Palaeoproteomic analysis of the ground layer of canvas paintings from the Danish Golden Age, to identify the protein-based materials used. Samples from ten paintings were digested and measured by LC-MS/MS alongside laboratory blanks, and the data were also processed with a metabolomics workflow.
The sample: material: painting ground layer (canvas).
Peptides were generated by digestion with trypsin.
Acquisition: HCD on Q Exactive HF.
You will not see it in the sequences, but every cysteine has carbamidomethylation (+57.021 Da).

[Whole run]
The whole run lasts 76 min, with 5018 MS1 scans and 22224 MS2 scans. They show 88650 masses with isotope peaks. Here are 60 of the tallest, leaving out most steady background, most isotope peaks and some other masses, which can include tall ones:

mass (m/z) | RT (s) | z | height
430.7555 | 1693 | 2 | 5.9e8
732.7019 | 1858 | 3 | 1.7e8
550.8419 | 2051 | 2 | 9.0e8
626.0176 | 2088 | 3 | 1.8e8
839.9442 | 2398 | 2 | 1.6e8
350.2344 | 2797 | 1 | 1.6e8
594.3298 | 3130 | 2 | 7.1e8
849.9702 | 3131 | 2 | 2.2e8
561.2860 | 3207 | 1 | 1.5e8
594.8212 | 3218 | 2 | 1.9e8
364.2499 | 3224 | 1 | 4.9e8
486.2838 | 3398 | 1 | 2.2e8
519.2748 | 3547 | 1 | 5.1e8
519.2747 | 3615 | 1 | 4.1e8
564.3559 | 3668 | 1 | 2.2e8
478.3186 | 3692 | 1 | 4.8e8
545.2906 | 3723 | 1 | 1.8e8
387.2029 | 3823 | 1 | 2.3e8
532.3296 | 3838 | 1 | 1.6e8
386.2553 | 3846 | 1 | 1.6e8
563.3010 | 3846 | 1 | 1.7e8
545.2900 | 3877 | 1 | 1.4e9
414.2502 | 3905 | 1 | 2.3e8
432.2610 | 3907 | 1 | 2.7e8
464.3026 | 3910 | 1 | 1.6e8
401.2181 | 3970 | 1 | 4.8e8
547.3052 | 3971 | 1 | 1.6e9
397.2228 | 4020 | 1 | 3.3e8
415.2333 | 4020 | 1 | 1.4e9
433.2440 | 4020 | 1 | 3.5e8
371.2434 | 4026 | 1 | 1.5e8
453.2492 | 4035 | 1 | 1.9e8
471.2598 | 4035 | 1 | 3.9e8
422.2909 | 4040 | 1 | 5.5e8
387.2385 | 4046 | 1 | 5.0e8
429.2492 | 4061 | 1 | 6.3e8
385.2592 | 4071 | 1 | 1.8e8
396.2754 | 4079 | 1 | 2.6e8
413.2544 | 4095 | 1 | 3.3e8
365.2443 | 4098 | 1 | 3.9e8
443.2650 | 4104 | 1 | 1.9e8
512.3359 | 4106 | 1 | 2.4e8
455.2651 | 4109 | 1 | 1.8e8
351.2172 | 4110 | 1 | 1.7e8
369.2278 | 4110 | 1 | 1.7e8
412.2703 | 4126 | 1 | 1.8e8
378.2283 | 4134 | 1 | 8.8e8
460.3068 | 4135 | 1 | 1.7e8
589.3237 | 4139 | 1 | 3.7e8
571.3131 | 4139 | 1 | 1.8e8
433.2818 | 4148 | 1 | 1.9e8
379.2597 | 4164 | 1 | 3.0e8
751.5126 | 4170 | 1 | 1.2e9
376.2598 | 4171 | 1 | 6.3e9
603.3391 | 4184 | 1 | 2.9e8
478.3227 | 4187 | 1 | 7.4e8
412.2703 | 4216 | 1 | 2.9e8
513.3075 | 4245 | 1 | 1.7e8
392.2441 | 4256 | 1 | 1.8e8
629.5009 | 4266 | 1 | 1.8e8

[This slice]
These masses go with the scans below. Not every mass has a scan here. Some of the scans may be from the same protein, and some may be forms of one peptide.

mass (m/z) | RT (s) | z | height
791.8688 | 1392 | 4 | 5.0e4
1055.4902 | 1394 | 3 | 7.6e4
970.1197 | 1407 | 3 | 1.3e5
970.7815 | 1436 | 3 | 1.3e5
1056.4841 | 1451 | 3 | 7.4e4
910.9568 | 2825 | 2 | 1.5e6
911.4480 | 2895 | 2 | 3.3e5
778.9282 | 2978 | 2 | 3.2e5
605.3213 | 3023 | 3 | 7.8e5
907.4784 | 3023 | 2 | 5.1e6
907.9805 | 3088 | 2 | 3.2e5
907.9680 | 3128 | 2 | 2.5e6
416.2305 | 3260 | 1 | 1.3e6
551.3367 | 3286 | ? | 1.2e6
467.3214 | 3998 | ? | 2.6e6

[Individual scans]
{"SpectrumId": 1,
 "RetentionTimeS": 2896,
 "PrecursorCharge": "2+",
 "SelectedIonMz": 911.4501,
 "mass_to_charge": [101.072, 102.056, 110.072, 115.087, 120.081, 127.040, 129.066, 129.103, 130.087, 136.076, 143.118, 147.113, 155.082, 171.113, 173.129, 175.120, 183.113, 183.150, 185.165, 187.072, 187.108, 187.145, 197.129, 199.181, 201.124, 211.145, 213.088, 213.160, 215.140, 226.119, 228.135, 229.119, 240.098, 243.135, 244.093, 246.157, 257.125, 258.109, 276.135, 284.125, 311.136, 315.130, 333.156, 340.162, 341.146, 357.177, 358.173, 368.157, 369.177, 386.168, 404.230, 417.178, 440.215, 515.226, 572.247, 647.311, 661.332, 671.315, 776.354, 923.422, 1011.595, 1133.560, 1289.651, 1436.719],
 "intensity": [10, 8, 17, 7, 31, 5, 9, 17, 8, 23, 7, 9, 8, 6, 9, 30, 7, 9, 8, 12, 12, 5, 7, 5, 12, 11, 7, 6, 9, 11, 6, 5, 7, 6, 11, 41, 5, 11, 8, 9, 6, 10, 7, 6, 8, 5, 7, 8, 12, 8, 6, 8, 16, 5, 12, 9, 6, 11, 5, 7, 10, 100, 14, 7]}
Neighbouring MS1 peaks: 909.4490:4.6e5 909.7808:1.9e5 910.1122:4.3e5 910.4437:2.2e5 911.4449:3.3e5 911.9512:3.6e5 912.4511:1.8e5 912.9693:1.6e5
Matches:
  AGEGAFGVPLFQ[Deamidated]AQSDAR (0.95)
Source protein: a variant or close relative of Bifunctional inhibitor/plant lipid transfer protein/seed storage helical domain-containing protein (CFC21_012926, A0A3B5ZZS1, Triticum aestivum)
Interpreted peaks: a2 101.07, immonium E 102.06, immonium F 120.08, b2 129.07, y1 175.12, int. PL-CO 183.15, int. GE 187.07, int. VP 197.13, int. PL 211.15, b3-H2O 240.10, int. GEG 244.09, y2 246.16, b3 258.11, int. GAF 276.14, b4 315.13, int. GAFG 333.16, a5 358.17, b5-H2O 368.16, b5 386.17, b6-H2O 515.23, b7-H2O 572.25, y6 647.31, b8-H2O 671.32, y7 776.35, y8 923.42, y10 1133.56, y12 1289.65, y13 1436.72

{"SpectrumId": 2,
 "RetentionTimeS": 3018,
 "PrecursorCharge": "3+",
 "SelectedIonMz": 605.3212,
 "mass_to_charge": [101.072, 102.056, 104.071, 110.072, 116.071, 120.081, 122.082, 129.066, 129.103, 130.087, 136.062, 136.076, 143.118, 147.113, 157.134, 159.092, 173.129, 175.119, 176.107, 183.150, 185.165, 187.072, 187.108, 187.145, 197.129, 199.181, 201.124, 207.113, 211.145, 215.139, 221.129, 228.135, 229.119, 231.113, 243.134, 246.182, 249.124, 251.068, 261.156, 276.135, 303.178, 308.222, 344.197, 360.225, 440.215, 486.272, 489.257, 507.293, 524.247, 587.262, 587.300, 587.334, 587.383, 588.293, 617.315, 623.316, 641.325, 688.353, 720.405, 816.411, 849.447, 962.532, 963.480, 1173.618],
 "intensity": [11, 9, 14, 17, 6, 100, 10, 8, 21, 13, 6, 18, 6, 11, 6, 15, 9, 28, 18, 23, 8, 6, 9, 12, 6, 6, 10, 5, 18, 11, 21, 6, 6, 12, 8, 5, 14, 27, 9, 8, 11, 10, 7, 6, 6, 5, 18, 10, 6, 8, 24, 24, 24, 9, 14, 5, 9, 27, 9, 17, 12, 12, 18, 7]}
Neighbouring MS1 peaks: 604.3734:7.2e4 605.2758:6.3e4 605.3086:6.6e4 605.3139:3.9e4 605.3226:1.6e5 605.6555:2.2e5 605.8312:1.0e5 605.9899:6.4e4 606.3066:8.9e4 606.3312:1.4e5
Matches:
  AGEGAVGVPLFQAQWGAR (0.99)
Source protein: a variant or close relative of Bifunctional inhibitor/plant lipid transfer protein/seed storage helical domain-containing protein (CFC21_012926, A0A3B5ZZS1, Triticum aestivum)
Interpreted peaks: a2 101.07, immonium E 102.06, immonium F 120.08, b2 129.07, immonium W 159.09, y1 175.12, int. GAV 228.14, y3 303.18, int. PLFQ 486.27, y4 489.26, b7-H2O 524.25, y5 617.32, b8-H2O 623.32, b8 641.33, y6 688.35, y7 816.41, y8 963.48, y10 1173.62

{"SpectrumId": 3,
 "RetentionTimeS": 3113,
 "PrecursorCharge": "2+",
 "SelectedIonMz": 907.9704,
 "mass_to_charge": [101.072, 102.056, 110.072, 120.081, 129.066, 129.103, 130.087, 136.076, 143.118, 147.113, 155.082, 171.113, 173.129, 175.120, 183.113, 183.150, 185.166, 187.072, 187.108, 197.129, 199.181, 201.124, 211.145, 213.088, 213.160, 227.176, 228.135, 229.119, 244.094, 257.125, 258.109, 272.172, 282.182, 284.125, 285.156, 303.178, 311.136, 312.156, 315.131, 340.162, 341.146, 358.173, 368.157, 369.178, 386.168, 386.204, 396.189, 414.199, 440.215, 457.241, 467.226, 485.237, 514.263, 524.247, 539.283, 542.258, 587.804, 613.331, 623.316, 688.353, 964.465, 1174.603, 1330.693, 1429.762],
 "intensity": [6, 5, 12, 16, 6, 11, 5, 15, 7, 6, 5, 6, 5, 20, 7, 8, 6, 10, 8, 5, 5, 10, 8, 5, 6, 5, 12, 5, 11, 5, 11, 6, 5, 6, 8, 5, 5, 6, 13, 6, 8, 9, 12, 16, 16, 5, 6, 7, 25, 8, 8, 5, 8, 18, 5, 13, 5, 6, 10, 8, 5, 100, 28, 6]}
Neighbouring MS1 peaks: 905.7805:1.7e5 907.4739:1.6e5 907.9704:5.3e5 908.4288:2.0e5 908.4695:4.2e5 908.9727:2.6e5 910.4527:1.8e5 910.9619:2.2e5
Against scan 2, the neutral mass is about 0.98 Da heavier. Shared peaks include that scan's b2, y1, y3 and y6. Moved by the same mass: scan 2's y8 to 964.47, y10 to 1174.60.
Matches:
  AGEGAVGVPLFQ[Deamidated]AQWGAR (0.95)
Source protein: a variant or close relative of Bifunctional inhibitor/plant lipid transfer protein/seed storage helical domain-containing protein (CFC21_012926, A0A3B5ZZS1, Triticum aestivum)
Interpreted peaks: a2 101.07, immonium E 102.06, immonium F 120.08, b2 129.07, int. AV-CO 143.12, int. AV 171.11, y1 175.12, int. PL-CO 183.15, int. GE 187.07, int. VP 197.13, int. PL 211.15, int. GAV 228.14, int. GEG 244.09, b3 258.11, int. GAVG 285.16, y3 303.18, b4 315.13, a5 358.17, b5-H2O 368.16, b5 386.17, a6 457.24, b6-H2O 467.23, b6 485.24, a7 514.26, b7-H2O 524.25, y9++ 539.28, b7 542.26, y10++ 587.80, b8-H2O 623.32, y6 688.35, y8 964.47, y10 1174.60, y12 1330.69, y13 1429.76

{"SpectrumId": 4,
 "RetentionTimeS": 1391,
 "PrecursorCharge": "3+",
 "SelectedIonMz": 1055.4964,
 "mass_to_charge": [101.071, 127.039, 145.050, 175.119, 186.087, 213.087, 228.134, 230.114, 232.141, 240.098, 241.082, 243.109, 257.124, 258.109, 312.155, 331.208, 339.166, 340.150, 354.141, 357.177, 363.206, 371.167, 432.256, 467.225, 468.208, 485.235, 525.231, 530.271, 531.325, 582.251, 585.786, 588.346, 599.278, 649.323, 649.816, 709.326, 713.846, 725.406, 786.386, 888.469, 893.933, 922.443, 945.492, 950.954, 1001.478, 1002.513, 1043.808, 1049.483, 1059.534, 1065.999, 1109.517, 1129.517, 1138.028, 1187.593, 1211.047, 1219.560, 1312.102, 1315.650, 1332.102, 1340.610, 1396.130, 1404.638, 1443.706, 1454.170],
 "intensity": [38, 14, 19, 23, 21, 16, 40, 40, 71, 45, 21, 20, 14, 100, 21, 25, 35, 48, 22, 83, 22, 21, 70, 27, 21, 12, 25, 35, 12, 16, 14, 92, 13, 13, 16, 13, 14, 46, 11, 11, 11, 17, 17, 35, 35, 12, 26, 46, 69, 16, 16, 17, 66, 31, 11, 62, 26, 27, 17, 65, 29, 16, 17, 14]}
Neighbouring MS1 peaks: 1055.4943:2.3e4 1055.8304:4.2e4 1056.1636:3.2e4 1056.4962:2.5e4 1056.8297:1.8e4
Matches:
  QEVQGGQYGSETGGSQQQQQGGGYHGVTVGR (0.99)
Source protein: a variant or close relative of Bifunctional inhibitor/plant lipid transfer protein/seed storage helical domain-containing protein (CFC21_012926, A0A3B5ZZS1, Triticum aestivum)
Interpreted peaks: a1 101.07, y1 175.12, int. QG 186.09, int. VQ 228.13, a2 230.11, y2 232.14, b2-H2O 240.10, b2-NH3 241.08, int. QGG 243.11, int. QQ 257.12, b2 258.11, y3 331.21, b3-H2O 339.17, b3-NH3 340.15, b3 357.18, y7++ 363.21, int. QGGQ 371.17, y4 432.26, b4-H2O 467.23, b4-NH3 468.21, b4 485.24, b5-NH3 525.23, y11++ 530.27, y5 531.33, b6-NH3 582.25, y12-NH3++ 585.79, y6 588.35, b6 599.28, y13-H2O++ 649.32, y13-NH3++ 649.82, b7-H2O 709.33, y14-NH3++ 713.85, y7 725.41, y15++ 786.39, y8 888.47, y17++ 893.93, y18++ 922.44, y9 945.49, y19++ 950.95, y20++ 1001.48, y10 1002.51, p-H2O+++ 1049.48, y11 1059.53, y21++ 1066.00, y22++ 1109.52, y23-NH3++ 1129.52, y23++ 1138.03, y12 1187.59, y24-NH3++ 1211.05, y24++ 1219.56, y26++ 1312.10, y13 1315.65, y27-NH3++ 1332.10, y27++ 1340.61, y28-NH3++ 1396.13, y28++ 1404.64, y14 1443.71, y29++ 1454.17

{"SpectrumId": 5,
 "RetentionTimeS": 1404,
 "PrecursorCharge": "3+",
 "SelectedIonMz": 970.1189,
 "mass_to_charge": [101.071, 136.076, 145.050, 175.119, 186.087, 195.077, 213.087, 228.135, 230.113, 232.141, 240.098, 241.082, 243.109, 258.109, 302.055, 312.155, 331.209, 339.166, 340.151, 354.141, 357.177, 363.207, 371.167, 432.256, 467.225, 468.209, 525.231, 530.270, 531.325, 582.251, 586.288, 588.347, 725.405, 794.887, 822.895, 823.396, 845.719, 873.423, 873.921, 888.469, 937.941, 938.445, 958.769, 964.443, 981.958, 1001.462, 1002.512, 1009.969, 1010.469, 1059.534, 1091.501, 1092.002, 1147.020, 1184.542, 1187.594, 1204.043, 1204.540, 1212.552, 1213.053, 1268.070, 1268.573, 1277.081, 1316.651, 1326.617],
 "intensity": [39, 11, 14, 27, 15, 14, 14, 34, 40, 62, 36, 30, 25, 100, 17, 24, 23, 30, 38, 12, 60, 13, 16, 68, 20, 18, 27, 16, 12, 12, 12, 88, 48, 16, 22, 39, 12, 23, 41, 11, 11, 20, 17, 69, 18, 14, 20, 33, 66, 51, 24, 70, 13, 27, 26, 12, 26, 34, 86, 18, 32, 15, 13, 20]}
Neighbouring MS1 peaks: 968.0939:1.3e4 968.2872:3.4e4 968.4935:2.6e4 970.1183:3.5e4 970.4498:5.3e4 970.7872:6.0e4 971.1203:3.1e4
Matches:
  QEVQGGQYGSETGGSQQQGGGYHGVTVGR (0.99)
Source protein: a variant or close relative of Bifunctional inhibitor/plant lipid transfer protein/seed storage helical domain-containing protein (CFC21_012926, A0A3B5ZZS1, Triticum aestivum)
Interpreted peaks: a1 101.07, immonium Y 136.08, y1 175.12, int. QG 186.09, int. VQ 228.14, a2 230.11, y2 232.14, b2-H2O 240.10, b2-NH3 241.08, int. QGG 243.11, b2 258.11, y3 331.21, b3-H2O 339.17, b3-NH3 340.15, b3 357.18, y7++ 363.21, int. QGGQ 371.17, y4 432.26, b4-H2O 467.23, b4-NH3 468.21, b5-NH3 525.23, y11++ 530.27, y5 531.33, b6-NH3 582.25, y6 588.35, y7 725.41, y17++ 822.90, y17++ isotope 823.40, y18++ 873.42, y18++ isotope 873.92, y8 888.47, y19++ 937.94, y19++ isotope 938.45, p-NH3+++ 964.44, y21-NH3++ 1001.46, y10 1002.51, y21++ 1009.97, y21++ isotope 1010.47, y11 1059.53, y22++ 1091.50, y23-NH3++ 1147.02, y12 1187.59, y25-NH3++ 1204.04, y25-NH3++ isotope 1204.54, y25++ 1212.55, y25++ isotope 1213.05, y26-NH3++ 1268.07, y26-NH3++ isotope 1268.57

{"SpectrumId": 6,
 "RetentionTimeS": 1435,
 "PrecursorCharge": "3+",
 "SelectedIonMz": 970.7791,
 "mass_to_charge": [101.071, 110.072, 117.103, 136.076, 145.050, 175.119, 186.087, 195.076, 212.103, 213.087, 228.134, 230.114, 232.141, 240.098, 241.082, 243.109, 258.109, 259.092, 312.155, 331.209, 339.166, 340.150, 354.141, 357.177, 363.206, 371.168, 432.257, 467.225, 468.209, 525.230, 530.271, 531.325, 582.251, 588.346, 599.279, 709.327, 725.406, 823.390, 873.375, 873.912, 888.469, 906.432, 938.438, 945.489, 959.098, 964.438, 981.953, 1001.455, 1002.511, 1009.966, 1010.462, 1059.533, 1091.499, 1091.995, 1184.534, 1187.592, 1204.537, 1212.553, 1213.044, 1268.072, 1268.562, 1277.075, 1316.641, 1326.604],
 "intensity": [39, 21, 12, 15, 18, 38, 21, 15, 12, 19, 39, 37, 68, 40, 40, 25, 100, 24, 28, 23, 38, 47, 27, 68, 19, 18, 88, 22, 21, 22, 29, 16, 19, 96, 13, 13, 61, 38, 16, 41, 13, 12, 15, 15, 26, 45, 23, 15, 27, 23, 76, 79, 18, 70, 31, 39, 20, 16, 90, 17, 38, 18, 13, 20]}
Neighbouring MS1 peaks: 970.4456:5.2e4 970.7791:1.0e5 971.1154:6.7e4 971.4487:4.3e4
Matches:
  QEVQGGQYGSETGGSQQ[Deamidated]QGGGYHGVTVGR at M+1 (0.90)
Source protein: a variant or close relative of Bifunctional inhibitor/plant lipid transfer protein/seed storage helical domain-containing protein (CFC21_012926, A0A3B5ZZS1, Triticum aestivum)
Interpreted peaks: a1 101.07, immonium H 110.07, immonium Y 136.08, y1 175.12, int. QG 186.09, int. VQ 228.13, a2 230.11, y2 232.14, b2-H2O 240.10, b2-NH3 241.08, int. QGG 243.11, b2 258.11, y3 331.21, b3-H2O 339.17, b3-NH3 340.15, b3 357.18, y7++ 363.21, int. QGGQ 371.17, y4 432.26, b4-H2O 467.23, b4-NH3 468.21, b5-NH3 525.23, y11++ 530.27, y5 531.33, b6-NH3 582.25, y6 588.35, b6 599.28, b7-H2O 709.33, y7 725.41, y17++ 823.39, b8-NH3 873.38, y18++ 873.91, y8 888.47, y19++ 938.44, y9 945.49, p-H2O+++ 964.44, y20++ 981.95, y21-H2O++ 1001.46, y10 1002.51, y21++ 1010.46, y11 1059.53, y22++ 1092.00, y24++ 1184.53, y12 1187.59, y25-NH3++ 1204.54, y25++ 1213.04, y26-H2O++ 1268.07, y26-NH3++ 1268.56, y26++ 1277.08, y13 1316.64, y27++ 1326.60

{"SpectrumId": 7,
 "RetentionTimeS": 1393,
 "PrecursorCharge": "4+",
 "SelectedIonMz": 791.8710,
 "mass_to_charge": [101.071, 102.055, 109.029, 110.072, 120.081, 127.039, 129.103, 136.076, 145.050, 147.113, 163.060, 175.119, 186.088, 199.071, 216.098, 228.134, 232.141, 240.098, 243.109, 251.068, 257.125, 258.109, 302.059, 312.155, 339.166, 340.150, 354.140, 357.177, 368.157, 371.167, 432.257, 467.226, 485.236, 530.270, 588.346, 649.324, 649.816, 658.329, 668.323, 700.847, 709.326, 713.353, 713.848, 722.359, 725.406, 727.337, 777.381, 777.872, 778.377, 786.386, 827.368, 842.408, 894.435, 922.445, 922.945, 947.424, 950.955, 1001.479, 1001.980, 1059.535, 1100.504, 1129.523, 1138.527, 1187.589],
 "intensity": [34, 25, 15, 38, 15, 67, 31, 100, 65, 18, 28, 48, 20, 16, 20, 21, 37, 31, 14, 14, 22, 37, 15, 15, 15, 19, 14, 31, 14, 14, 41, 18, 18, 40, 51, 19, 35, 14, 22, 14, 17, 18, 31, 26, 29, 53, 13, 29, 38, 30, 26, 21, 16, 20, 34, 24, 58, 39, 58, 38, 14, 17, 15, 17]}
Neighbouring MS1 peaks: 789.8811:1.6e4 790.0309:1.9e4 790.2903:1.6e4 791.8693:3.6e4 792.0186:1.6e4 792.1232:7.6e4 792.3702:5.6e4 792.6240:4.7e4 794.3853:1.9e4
The same neutral mass as scan 4, in a different charge state and at about the same time. The peaks in common include that scan's y7, y11, y11++, y12, y15++, y18++, y19++ and y20++.
Matches:
  QEVQGGQYGSETGGSQQQQQGGGYHGVTVGR (0.99)
Source protein: a variant or close relative of Bifunctional inhibitor/plant lipid transfer protein/seed storage helical domain-containing protein (CFC21_012926, A0A3B5ZZS1, Triticum aestivum)
Interpreted peaks: a1 101.07, immonium E 102.06, immonium H 110.07, immonium Y 136.08, y1 175.12, int. QG 186.09, int. SQ 216.10, int. VQ 228.13, y2 232.14, b2-H2O 240.10, int. QGG 243.11, int. QQ 257.13, b2 258.11, b3-H2O 339.17, b3-NH3 340.15, b3 357.18, int. QGGQ 371.17, y4 432.26, b4-H2O 467.23, b4 485.24, y11++ 530.27, y6 588.35, y13-H2O++ 649.32, y13-NH3++ 649.82, y13++ 658.33, b7-H2O 709.33, y14-H2O++ 713.35, y14-NH3++ 713.85, y14++ 722.36, y7 725.41, b7 727.34, y15-H2O++ 777.38, y15-NH3++ 777.87, y15-NH3++ isotope 778.38, y15++ 786.39, y18++ 922.45, y18++ isotope 922.95, b9 947.42, y19++ 950.96, y20++ 1001.48, y20++ isotope 1001.98, y11 1059.54, y22-H2O++ 1100.50, y23-NH3++ 1129.52, y12 1187.59

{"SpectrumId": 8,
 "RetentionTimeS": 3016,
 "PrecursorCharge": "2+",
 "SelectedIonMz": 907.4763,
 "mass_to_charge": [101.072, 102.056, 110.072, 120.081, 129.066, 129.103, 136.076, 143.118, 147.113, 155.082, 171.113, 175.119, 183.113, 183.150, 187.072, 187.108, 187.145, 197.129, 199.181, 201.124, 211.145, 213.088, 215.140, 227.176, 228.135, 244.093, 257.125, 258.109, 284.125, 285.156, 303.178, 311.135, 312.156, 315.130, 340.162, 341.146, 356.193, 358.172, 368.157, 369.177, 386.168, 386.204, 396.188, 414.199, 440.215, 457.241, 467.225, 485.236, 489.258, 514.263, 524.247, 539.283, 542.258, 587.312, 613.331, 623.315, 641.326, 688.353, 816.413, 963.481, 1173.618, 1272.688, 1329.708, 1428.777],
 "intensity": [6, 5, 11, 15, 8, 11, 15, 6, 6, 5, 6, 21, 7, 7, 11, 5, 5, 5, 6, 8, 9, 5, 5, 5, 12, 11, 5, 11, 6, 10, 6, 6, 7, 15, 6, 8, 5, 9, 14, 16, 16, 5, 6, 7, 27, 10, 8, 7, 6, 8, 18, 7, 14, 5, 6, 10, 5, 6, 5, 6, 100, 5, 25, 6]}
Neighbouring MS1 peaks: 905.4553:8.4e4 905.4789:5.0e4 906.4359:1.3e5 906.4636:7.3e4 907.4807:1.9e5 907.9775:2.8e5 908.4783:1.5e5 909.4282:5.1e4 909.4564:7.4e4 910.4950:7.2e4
Same neutral mass as scan 2, at another charge and at about the same time. Recurring here: that scan's b8, y1, y3, y4, y6, y7, y8 and y10.
Matches:
  AGEGAVGVPLFQAQWGAR (0.99)
Source protein: a variant or close relative of Bifunctional inhibitor/plant lipid transfer protein/seed storage helical domain-containing protein (CFC21_012926, A0A3B5ZZS1, Triticum aestivum)
Interpreted peaks: a2 101.07, immonium E 102.06, immonium F 120.08, b2 129.07, int. AV-CO 143.12, int. AV 171.11, y1 175.12, int. PL-CO 183.15, int. GE 187.07, int. VP 197.13, int. PL 211.15, int. GAV 228.14, int. GEG 244.09, b3 258.11, int. GAVG 285.16, y3 303.18, b4 315.13, a5 358.17, b5-H2O 368.16, b5 386.17, a6 457.24, b6-H2O 467.23, b6 485.24, y4 489.26, a7 514.26, b7-H2O 524.25, b7 542.26, y10++ 587.31, a8 613.33, b8-H2O 623.32, b8 641.33, y6 688.35, y7 816.41, y8 963.48, y10 1173.62, y11 1272.69, y12 1329.71, y13 1428.78

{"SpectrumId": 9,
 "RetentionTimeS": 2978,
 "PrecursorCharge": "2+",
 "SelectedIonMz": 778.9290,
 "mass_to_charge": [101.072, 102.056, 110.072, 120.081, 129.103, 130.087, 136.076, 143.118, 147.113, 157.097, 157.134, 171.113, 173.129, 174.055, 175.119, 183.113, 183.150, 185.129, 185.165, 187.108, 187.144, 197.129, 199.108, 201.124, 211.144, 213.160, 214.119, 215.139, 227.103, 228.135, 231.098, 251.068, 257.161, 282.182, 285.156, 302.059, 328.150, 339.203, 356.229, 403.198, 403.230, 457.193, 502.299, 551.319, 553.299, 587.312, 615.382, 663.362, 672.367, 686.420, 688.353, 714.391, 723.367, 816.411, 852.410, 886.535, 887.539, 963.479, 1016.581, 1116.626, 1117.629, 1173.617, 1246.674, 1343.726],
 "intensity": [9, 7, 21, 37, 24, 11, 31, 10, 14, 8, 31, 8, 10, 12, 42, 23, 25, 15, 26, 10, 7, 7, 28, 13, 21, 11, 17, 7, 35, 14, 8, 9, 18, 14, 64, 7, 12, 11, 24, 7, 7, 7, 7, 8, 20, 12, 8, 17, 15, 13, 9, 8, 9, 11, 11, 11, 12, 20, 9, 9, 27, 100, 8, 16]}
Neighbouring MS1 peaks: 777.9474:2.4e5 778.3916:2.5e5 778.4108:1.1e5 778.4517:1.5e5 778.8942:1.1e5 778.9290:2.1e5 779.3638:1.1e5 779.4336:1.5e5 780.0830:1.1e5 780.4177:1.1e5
Against scan 8, the neutral mass is about 257.09 Da lighter. Recurring here: that scan's y1, y6, y7, y8, y10 and y10++. Shifted by that mass: that scan's b6 to 228.14 (b3 here), b7 to 285.16 (b4 here).
Matches:
  GAVGVPLFQAQWGAR (0.99)
Source protein: a variant or close relative of Bifunctional inhibitor/plant lipid transfer protein/seed storage helical domain-containing protein (CFC21_012926, A0A3B5ZZS1, Triticum aestivum)
Interpreted peaks: a2 101.07, immonium F 120.08, y1 175.12, b3 228.14, a4 257.16, b4 285.16, y10++ 587.31, y6 688.35, y7 816.41, y8 963.48, y10 1173.62

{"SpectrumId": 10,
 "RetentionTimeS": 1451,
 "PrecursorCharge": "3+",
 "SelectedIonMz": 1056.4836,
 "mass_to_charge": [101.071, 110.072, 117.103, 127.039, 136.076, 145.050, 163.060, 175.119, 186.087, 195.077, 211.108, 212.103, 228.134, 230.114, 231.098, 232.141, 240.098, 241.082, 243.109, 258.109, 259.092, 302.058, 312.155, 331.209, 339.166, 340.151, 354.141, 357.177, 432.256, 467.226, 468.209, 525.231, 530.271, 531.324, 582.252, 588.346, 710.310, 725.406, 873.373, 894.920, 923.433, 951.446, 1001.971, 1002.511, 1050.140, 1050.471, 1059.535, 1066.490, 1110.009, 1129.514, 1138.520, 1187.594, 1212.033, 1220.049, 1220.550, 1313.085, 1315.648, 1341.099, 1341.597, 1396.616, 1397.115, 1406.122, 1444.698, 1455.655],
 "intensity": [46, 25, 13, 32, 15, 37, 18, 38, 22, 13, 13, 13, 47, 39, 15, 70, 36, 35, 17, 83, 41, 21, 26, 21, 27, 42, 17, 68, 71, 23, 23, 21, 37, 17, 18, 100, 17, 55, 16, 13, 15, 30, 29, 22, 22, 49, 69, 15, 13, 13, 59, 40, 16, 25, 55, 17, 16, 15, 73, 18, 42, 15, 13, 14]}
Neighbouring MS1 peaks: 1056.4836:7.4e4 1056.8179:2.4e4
Matches:
  QEVQGGQYGSETGGSQQQ[Deamidated]QQGGGYHGVTVGR at M+2 (0.70)
  QEVQGGQYGSETGGSQ[Deamidated]QQQQGGGYHGVTVGR at M+2 (0.05)
  QEVQGGQYGSETGGSQQ[Deamidated]QQQGGGYHGVTVGR at M+2 (0.05)
Source protein: a variant or close relative of Bifunctional inhibitor/plant lipid transfer protein/seed storage helical domain-containing protein (CFC21_012926, A0A3B5ZZS1, Triticum aestivum)
Interpreted peaks (first sequence): a1 101.07, immonium H 110.07, immonium Y 136.08, y1 175.12, int. QG 186.09, int. VQ 228.13, a2 230.11, int. ET 231.10, y2 232.14, b2-H2O 240.10, b2-NH3 241.08, int. QGG 243.11, b2 258.11, y3 331.21, b3-H2O 339.17, b3-NH3 340.15, b3 357.18, y4 432.26, b4-H2O 467.23, b4-NH3 468.21, b5-NH3 525.23, y11++ 530.27, y5 531.32, b6-NH3 582.25, y6 588.35, b7-NH3 710.31, y7 725.41, b8-NH3 873.37, y19++ 951.45, y20++ 1001.97, y10 1002.51, p-NH3+++ 1050.14, p-NH3+++ isotope 1050.47, y11 1059.54, y21++ 1066.49, y22++ 1110.01, y23-H2O++ 1129.51, y23++ 1138.52, y12 1187.59, y24++ 1220.05, y24++ isotope 1220.55, y13 1315.65, y27++ 1341.10, y27++ isotope 1341.60, y28-NH3++ 1396.62, y28-NH3++ isotope 1397.12, y14 1444.70

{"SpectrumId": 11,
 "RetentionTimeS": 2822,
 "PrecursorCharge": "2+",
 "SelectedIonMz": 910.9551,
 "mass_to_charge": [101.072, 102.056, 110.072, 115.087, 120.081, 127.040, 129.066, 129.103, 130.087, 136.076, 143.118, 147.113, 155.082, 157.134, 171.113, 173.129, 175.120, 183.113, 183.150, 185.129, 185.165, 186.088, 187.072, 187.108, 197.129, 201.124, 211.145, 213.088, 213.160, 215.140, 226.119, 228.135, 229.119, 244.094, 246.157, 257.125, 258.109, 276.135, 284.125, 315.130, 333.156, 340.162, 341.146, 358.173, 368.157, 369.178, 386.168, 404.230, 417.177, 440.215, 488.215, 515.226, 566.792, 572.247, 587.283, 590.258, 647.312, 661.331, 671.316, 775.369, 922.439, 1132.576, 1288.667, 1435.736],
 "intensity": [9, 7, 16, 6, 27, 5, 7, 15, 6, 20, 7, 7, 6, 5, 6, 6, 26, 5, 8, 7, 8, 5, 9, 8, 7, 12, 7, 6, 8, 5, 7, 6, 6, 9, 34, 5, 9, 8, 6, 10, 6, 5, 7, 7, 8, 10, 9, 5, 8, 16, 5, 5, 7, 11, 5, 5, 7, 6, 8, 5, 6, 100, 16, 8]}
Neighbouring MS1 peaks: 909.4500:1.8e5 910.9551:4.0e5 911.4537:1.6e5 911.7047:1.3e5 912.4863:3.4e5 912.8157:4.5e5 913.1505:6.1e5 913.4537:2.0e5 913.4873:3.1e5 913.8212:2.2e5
Against scan 1, the neutral mass is about 0.99 Da lighter. The peaks in common include that scan's b2, b3, b4, b5, y1, y2 and y6. Moved by the same mass: that scan's y7 to 775.37, y8 to 922.44, y10 to 1132.58, y12 to 1288.67, y13 to 1435.74.
Matches:
  AGEGAFGVPLFQAQSDAR (0.99)
Source protein: a variant or close relative of Bifunctional inhibitor/plant lipid transfer protein/seed storage helical domain-containing protein (CFC21_012926, A0A3B5ZZS1, Triticum aestivum)
Interpreted peaks: a2 101.07, immonium E 102.06, immonium F 120.08, b2 129.07, y1 175.12, int. PL-CO 183.15, int. GE 187.07, int. VP 197.13, int. PL 211.15, int. GEG 244.09, y2 246.16, b3 258.11, int. FQ 276.14, b4 315.13, int. GAFG 333.16, a5 358.17, b5-H2O 368.16, b5 386.17, b6-H2O 515.23, y10++ 566.79, b7-H2O 572.25, b7 590.26, y6 647.31, b8-H2O 671.32, y7 775.37, y8 922.44, y10 1132.58, y12 1288.67, y13 1435.74

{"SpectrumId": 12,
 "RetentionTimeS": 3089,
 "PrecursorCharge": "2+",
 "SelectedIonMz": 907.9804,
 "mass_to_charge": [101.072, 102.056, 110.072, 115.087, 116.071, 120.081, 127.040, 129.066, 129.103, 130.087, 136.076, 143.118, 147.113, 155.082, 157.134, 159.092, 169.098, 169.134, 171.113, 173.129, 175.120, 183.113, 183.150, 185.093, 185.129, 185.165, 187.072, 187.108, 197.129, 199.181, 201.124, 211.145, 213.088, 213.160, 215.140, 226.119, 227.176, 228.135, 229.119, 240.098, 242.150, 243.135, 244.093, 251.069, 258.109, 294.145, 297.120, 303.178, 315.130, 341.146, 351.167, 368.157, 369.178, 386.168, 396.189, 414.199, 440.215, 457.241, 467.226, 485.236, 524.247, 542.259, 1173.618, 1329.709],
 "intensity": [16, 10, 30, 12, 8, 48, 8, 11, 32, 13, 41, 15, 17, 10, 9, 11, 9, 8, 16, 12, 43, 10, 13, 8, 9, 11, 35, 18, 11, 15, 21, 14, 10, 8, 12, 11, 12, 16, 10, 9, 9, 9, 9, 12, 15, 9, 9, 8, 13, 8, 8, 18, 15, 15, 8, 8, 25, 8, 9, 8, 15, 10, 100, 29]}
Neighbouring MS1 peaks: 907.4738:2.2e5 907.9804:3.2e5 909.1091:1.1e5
Matches:
  AGEGAVGVPLFQAQWGAR at M+1 (0.99)
Source protein: a variant or close relative of Bifunctional inhibitor/plant lipid transfer protein/seed storage helical domain-containing protein (CFC21_012926, A0A3B5ZZS1, Triticum aestivum)
Interpreted peaks: a2 101.07, immonium E 102.06, immonium F 120.08, b2 129.07, immonium W 159.09, y1 175.12, int. GAV 228.14, b3-H2O 240.10, int. GEG 244.09, b3 258.11, b4-H2O 297.12, y3 303.18, b4 315.13, b5-H2O 368.16, b5 386.17, a6 457.24, b6-H2O 467.23, b6 485.24, b7-H2O 524.25, b7 542.26, y10 1173.62, y12 1329.71

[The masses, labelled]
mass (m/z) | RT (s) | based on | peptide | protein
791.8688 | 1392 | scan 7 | QEVQGGQYGSETGGSQQQQQGGGYHGVTVGR | a variant or close relative of Bifunctional inhibitor/plant lipid transfer protein/seed storage helical domain-containing protein (A0A3B5ZZS1)
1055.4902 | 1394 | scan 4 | QEVQGGQYGSETGGSQQQQQGGGYHGVTVGR | a variant or close relative of Bifunctional inhibitor/plant lipid transfer protein/seed storage helical domain-containing protein (A0A3B5ZZS1)
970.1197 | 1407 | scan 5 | QEVQGGQYGSETGGSQQQGGGYHGVTVGR | a variant or close relative of Bifunctional inhibitor/plant lipid transfer protein/seed storage helical domain-containing protein (A0A3B5ZZS1)
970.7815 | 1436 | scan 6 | QEVQGGQYGSETGGSQQ[Deamidated]QGGGYHGVTVGR at M+1 | a variant or close relative of Bifunctional inhibitor/plant lipid transfer protein/seed storage helical domain-containing protein (A0A3B5ZZS1)
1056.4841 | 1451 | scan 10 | QEVQGGQYGSETGGSQQQ[Deamidated]QQGGGYHGVTVGR at M+2 (uncertain) | a variant or close relative of Bifunctional inhibitor/plant lipid transfer protein/seed storage helical domain-containing protein (A0A3B5ZZS1)
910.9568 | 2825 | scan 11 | AGEGAFGVPLFQAQSDAR | a variant or close relative of Bifunctional inhibitor/plant lipid transfer protein/seed storage helical domain-containing protein (A0A3B5ZZS1)
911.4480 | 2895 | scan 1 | AGEGAFGVPLFQ[Deamidated]AQSDAR | a variant or close relative of Bifunctional inhibitor/plant lipid transfer protein/seed storage helical domain-containing protein (A0A3B5ZZS1)
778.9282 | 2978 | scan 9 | GAVGVPLFQAQWGAR | a variant or close relative of Bifunctional inhibitor/plant lipid transfer protein/seed storage helical domain-containing protein (A0A3B5ZZS1)
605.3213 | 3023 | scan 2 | AGEGAVGVPLFQAQWGAR | a variant or close relative of Bifunctional inhibitor/plant lipid transfer protein/seed storage helical domain-containing protein (A0A3B5ZZS1)
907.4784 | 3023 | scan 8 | AGEGAVGVPLFQAQWGAR | a variant or close relative of Bifunctional inhibitor/plant lipid transfer protein/seed storage helical domain-containing protein (A0A3B5ZZS1)
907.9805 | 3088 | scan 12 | AGEGAVGVPLFQAQWGAR at M+1 | a variant or close relative of Bifunctional inhibitor/plant lipid transfer protein/seed storage helical domain-containing protein (A0A3B5ZZS1)
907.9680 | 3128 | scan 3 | AGEGAVGVPLFQ[Deamidated]AQWGAR | a variant or close relative of Bifunctional inhibitor/plant lipid transfer protein/seed storage helical domain-containing protein (A0A3B5ZZS1)
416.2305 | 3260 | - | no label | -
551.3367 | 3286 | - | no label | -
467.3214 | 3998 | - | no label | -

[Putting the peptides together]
- Scans 1, 2, 3, 4, 5, 6, 7, 8, 9, 10, 11 and 12: 5 peptides of Bifunctional inhibitor/plant lipid transfer protein/seed storage helical domain-containing protein (CFC21_012926, A0A3B5ZZS1, Triticum aestivum) or of its close relatives.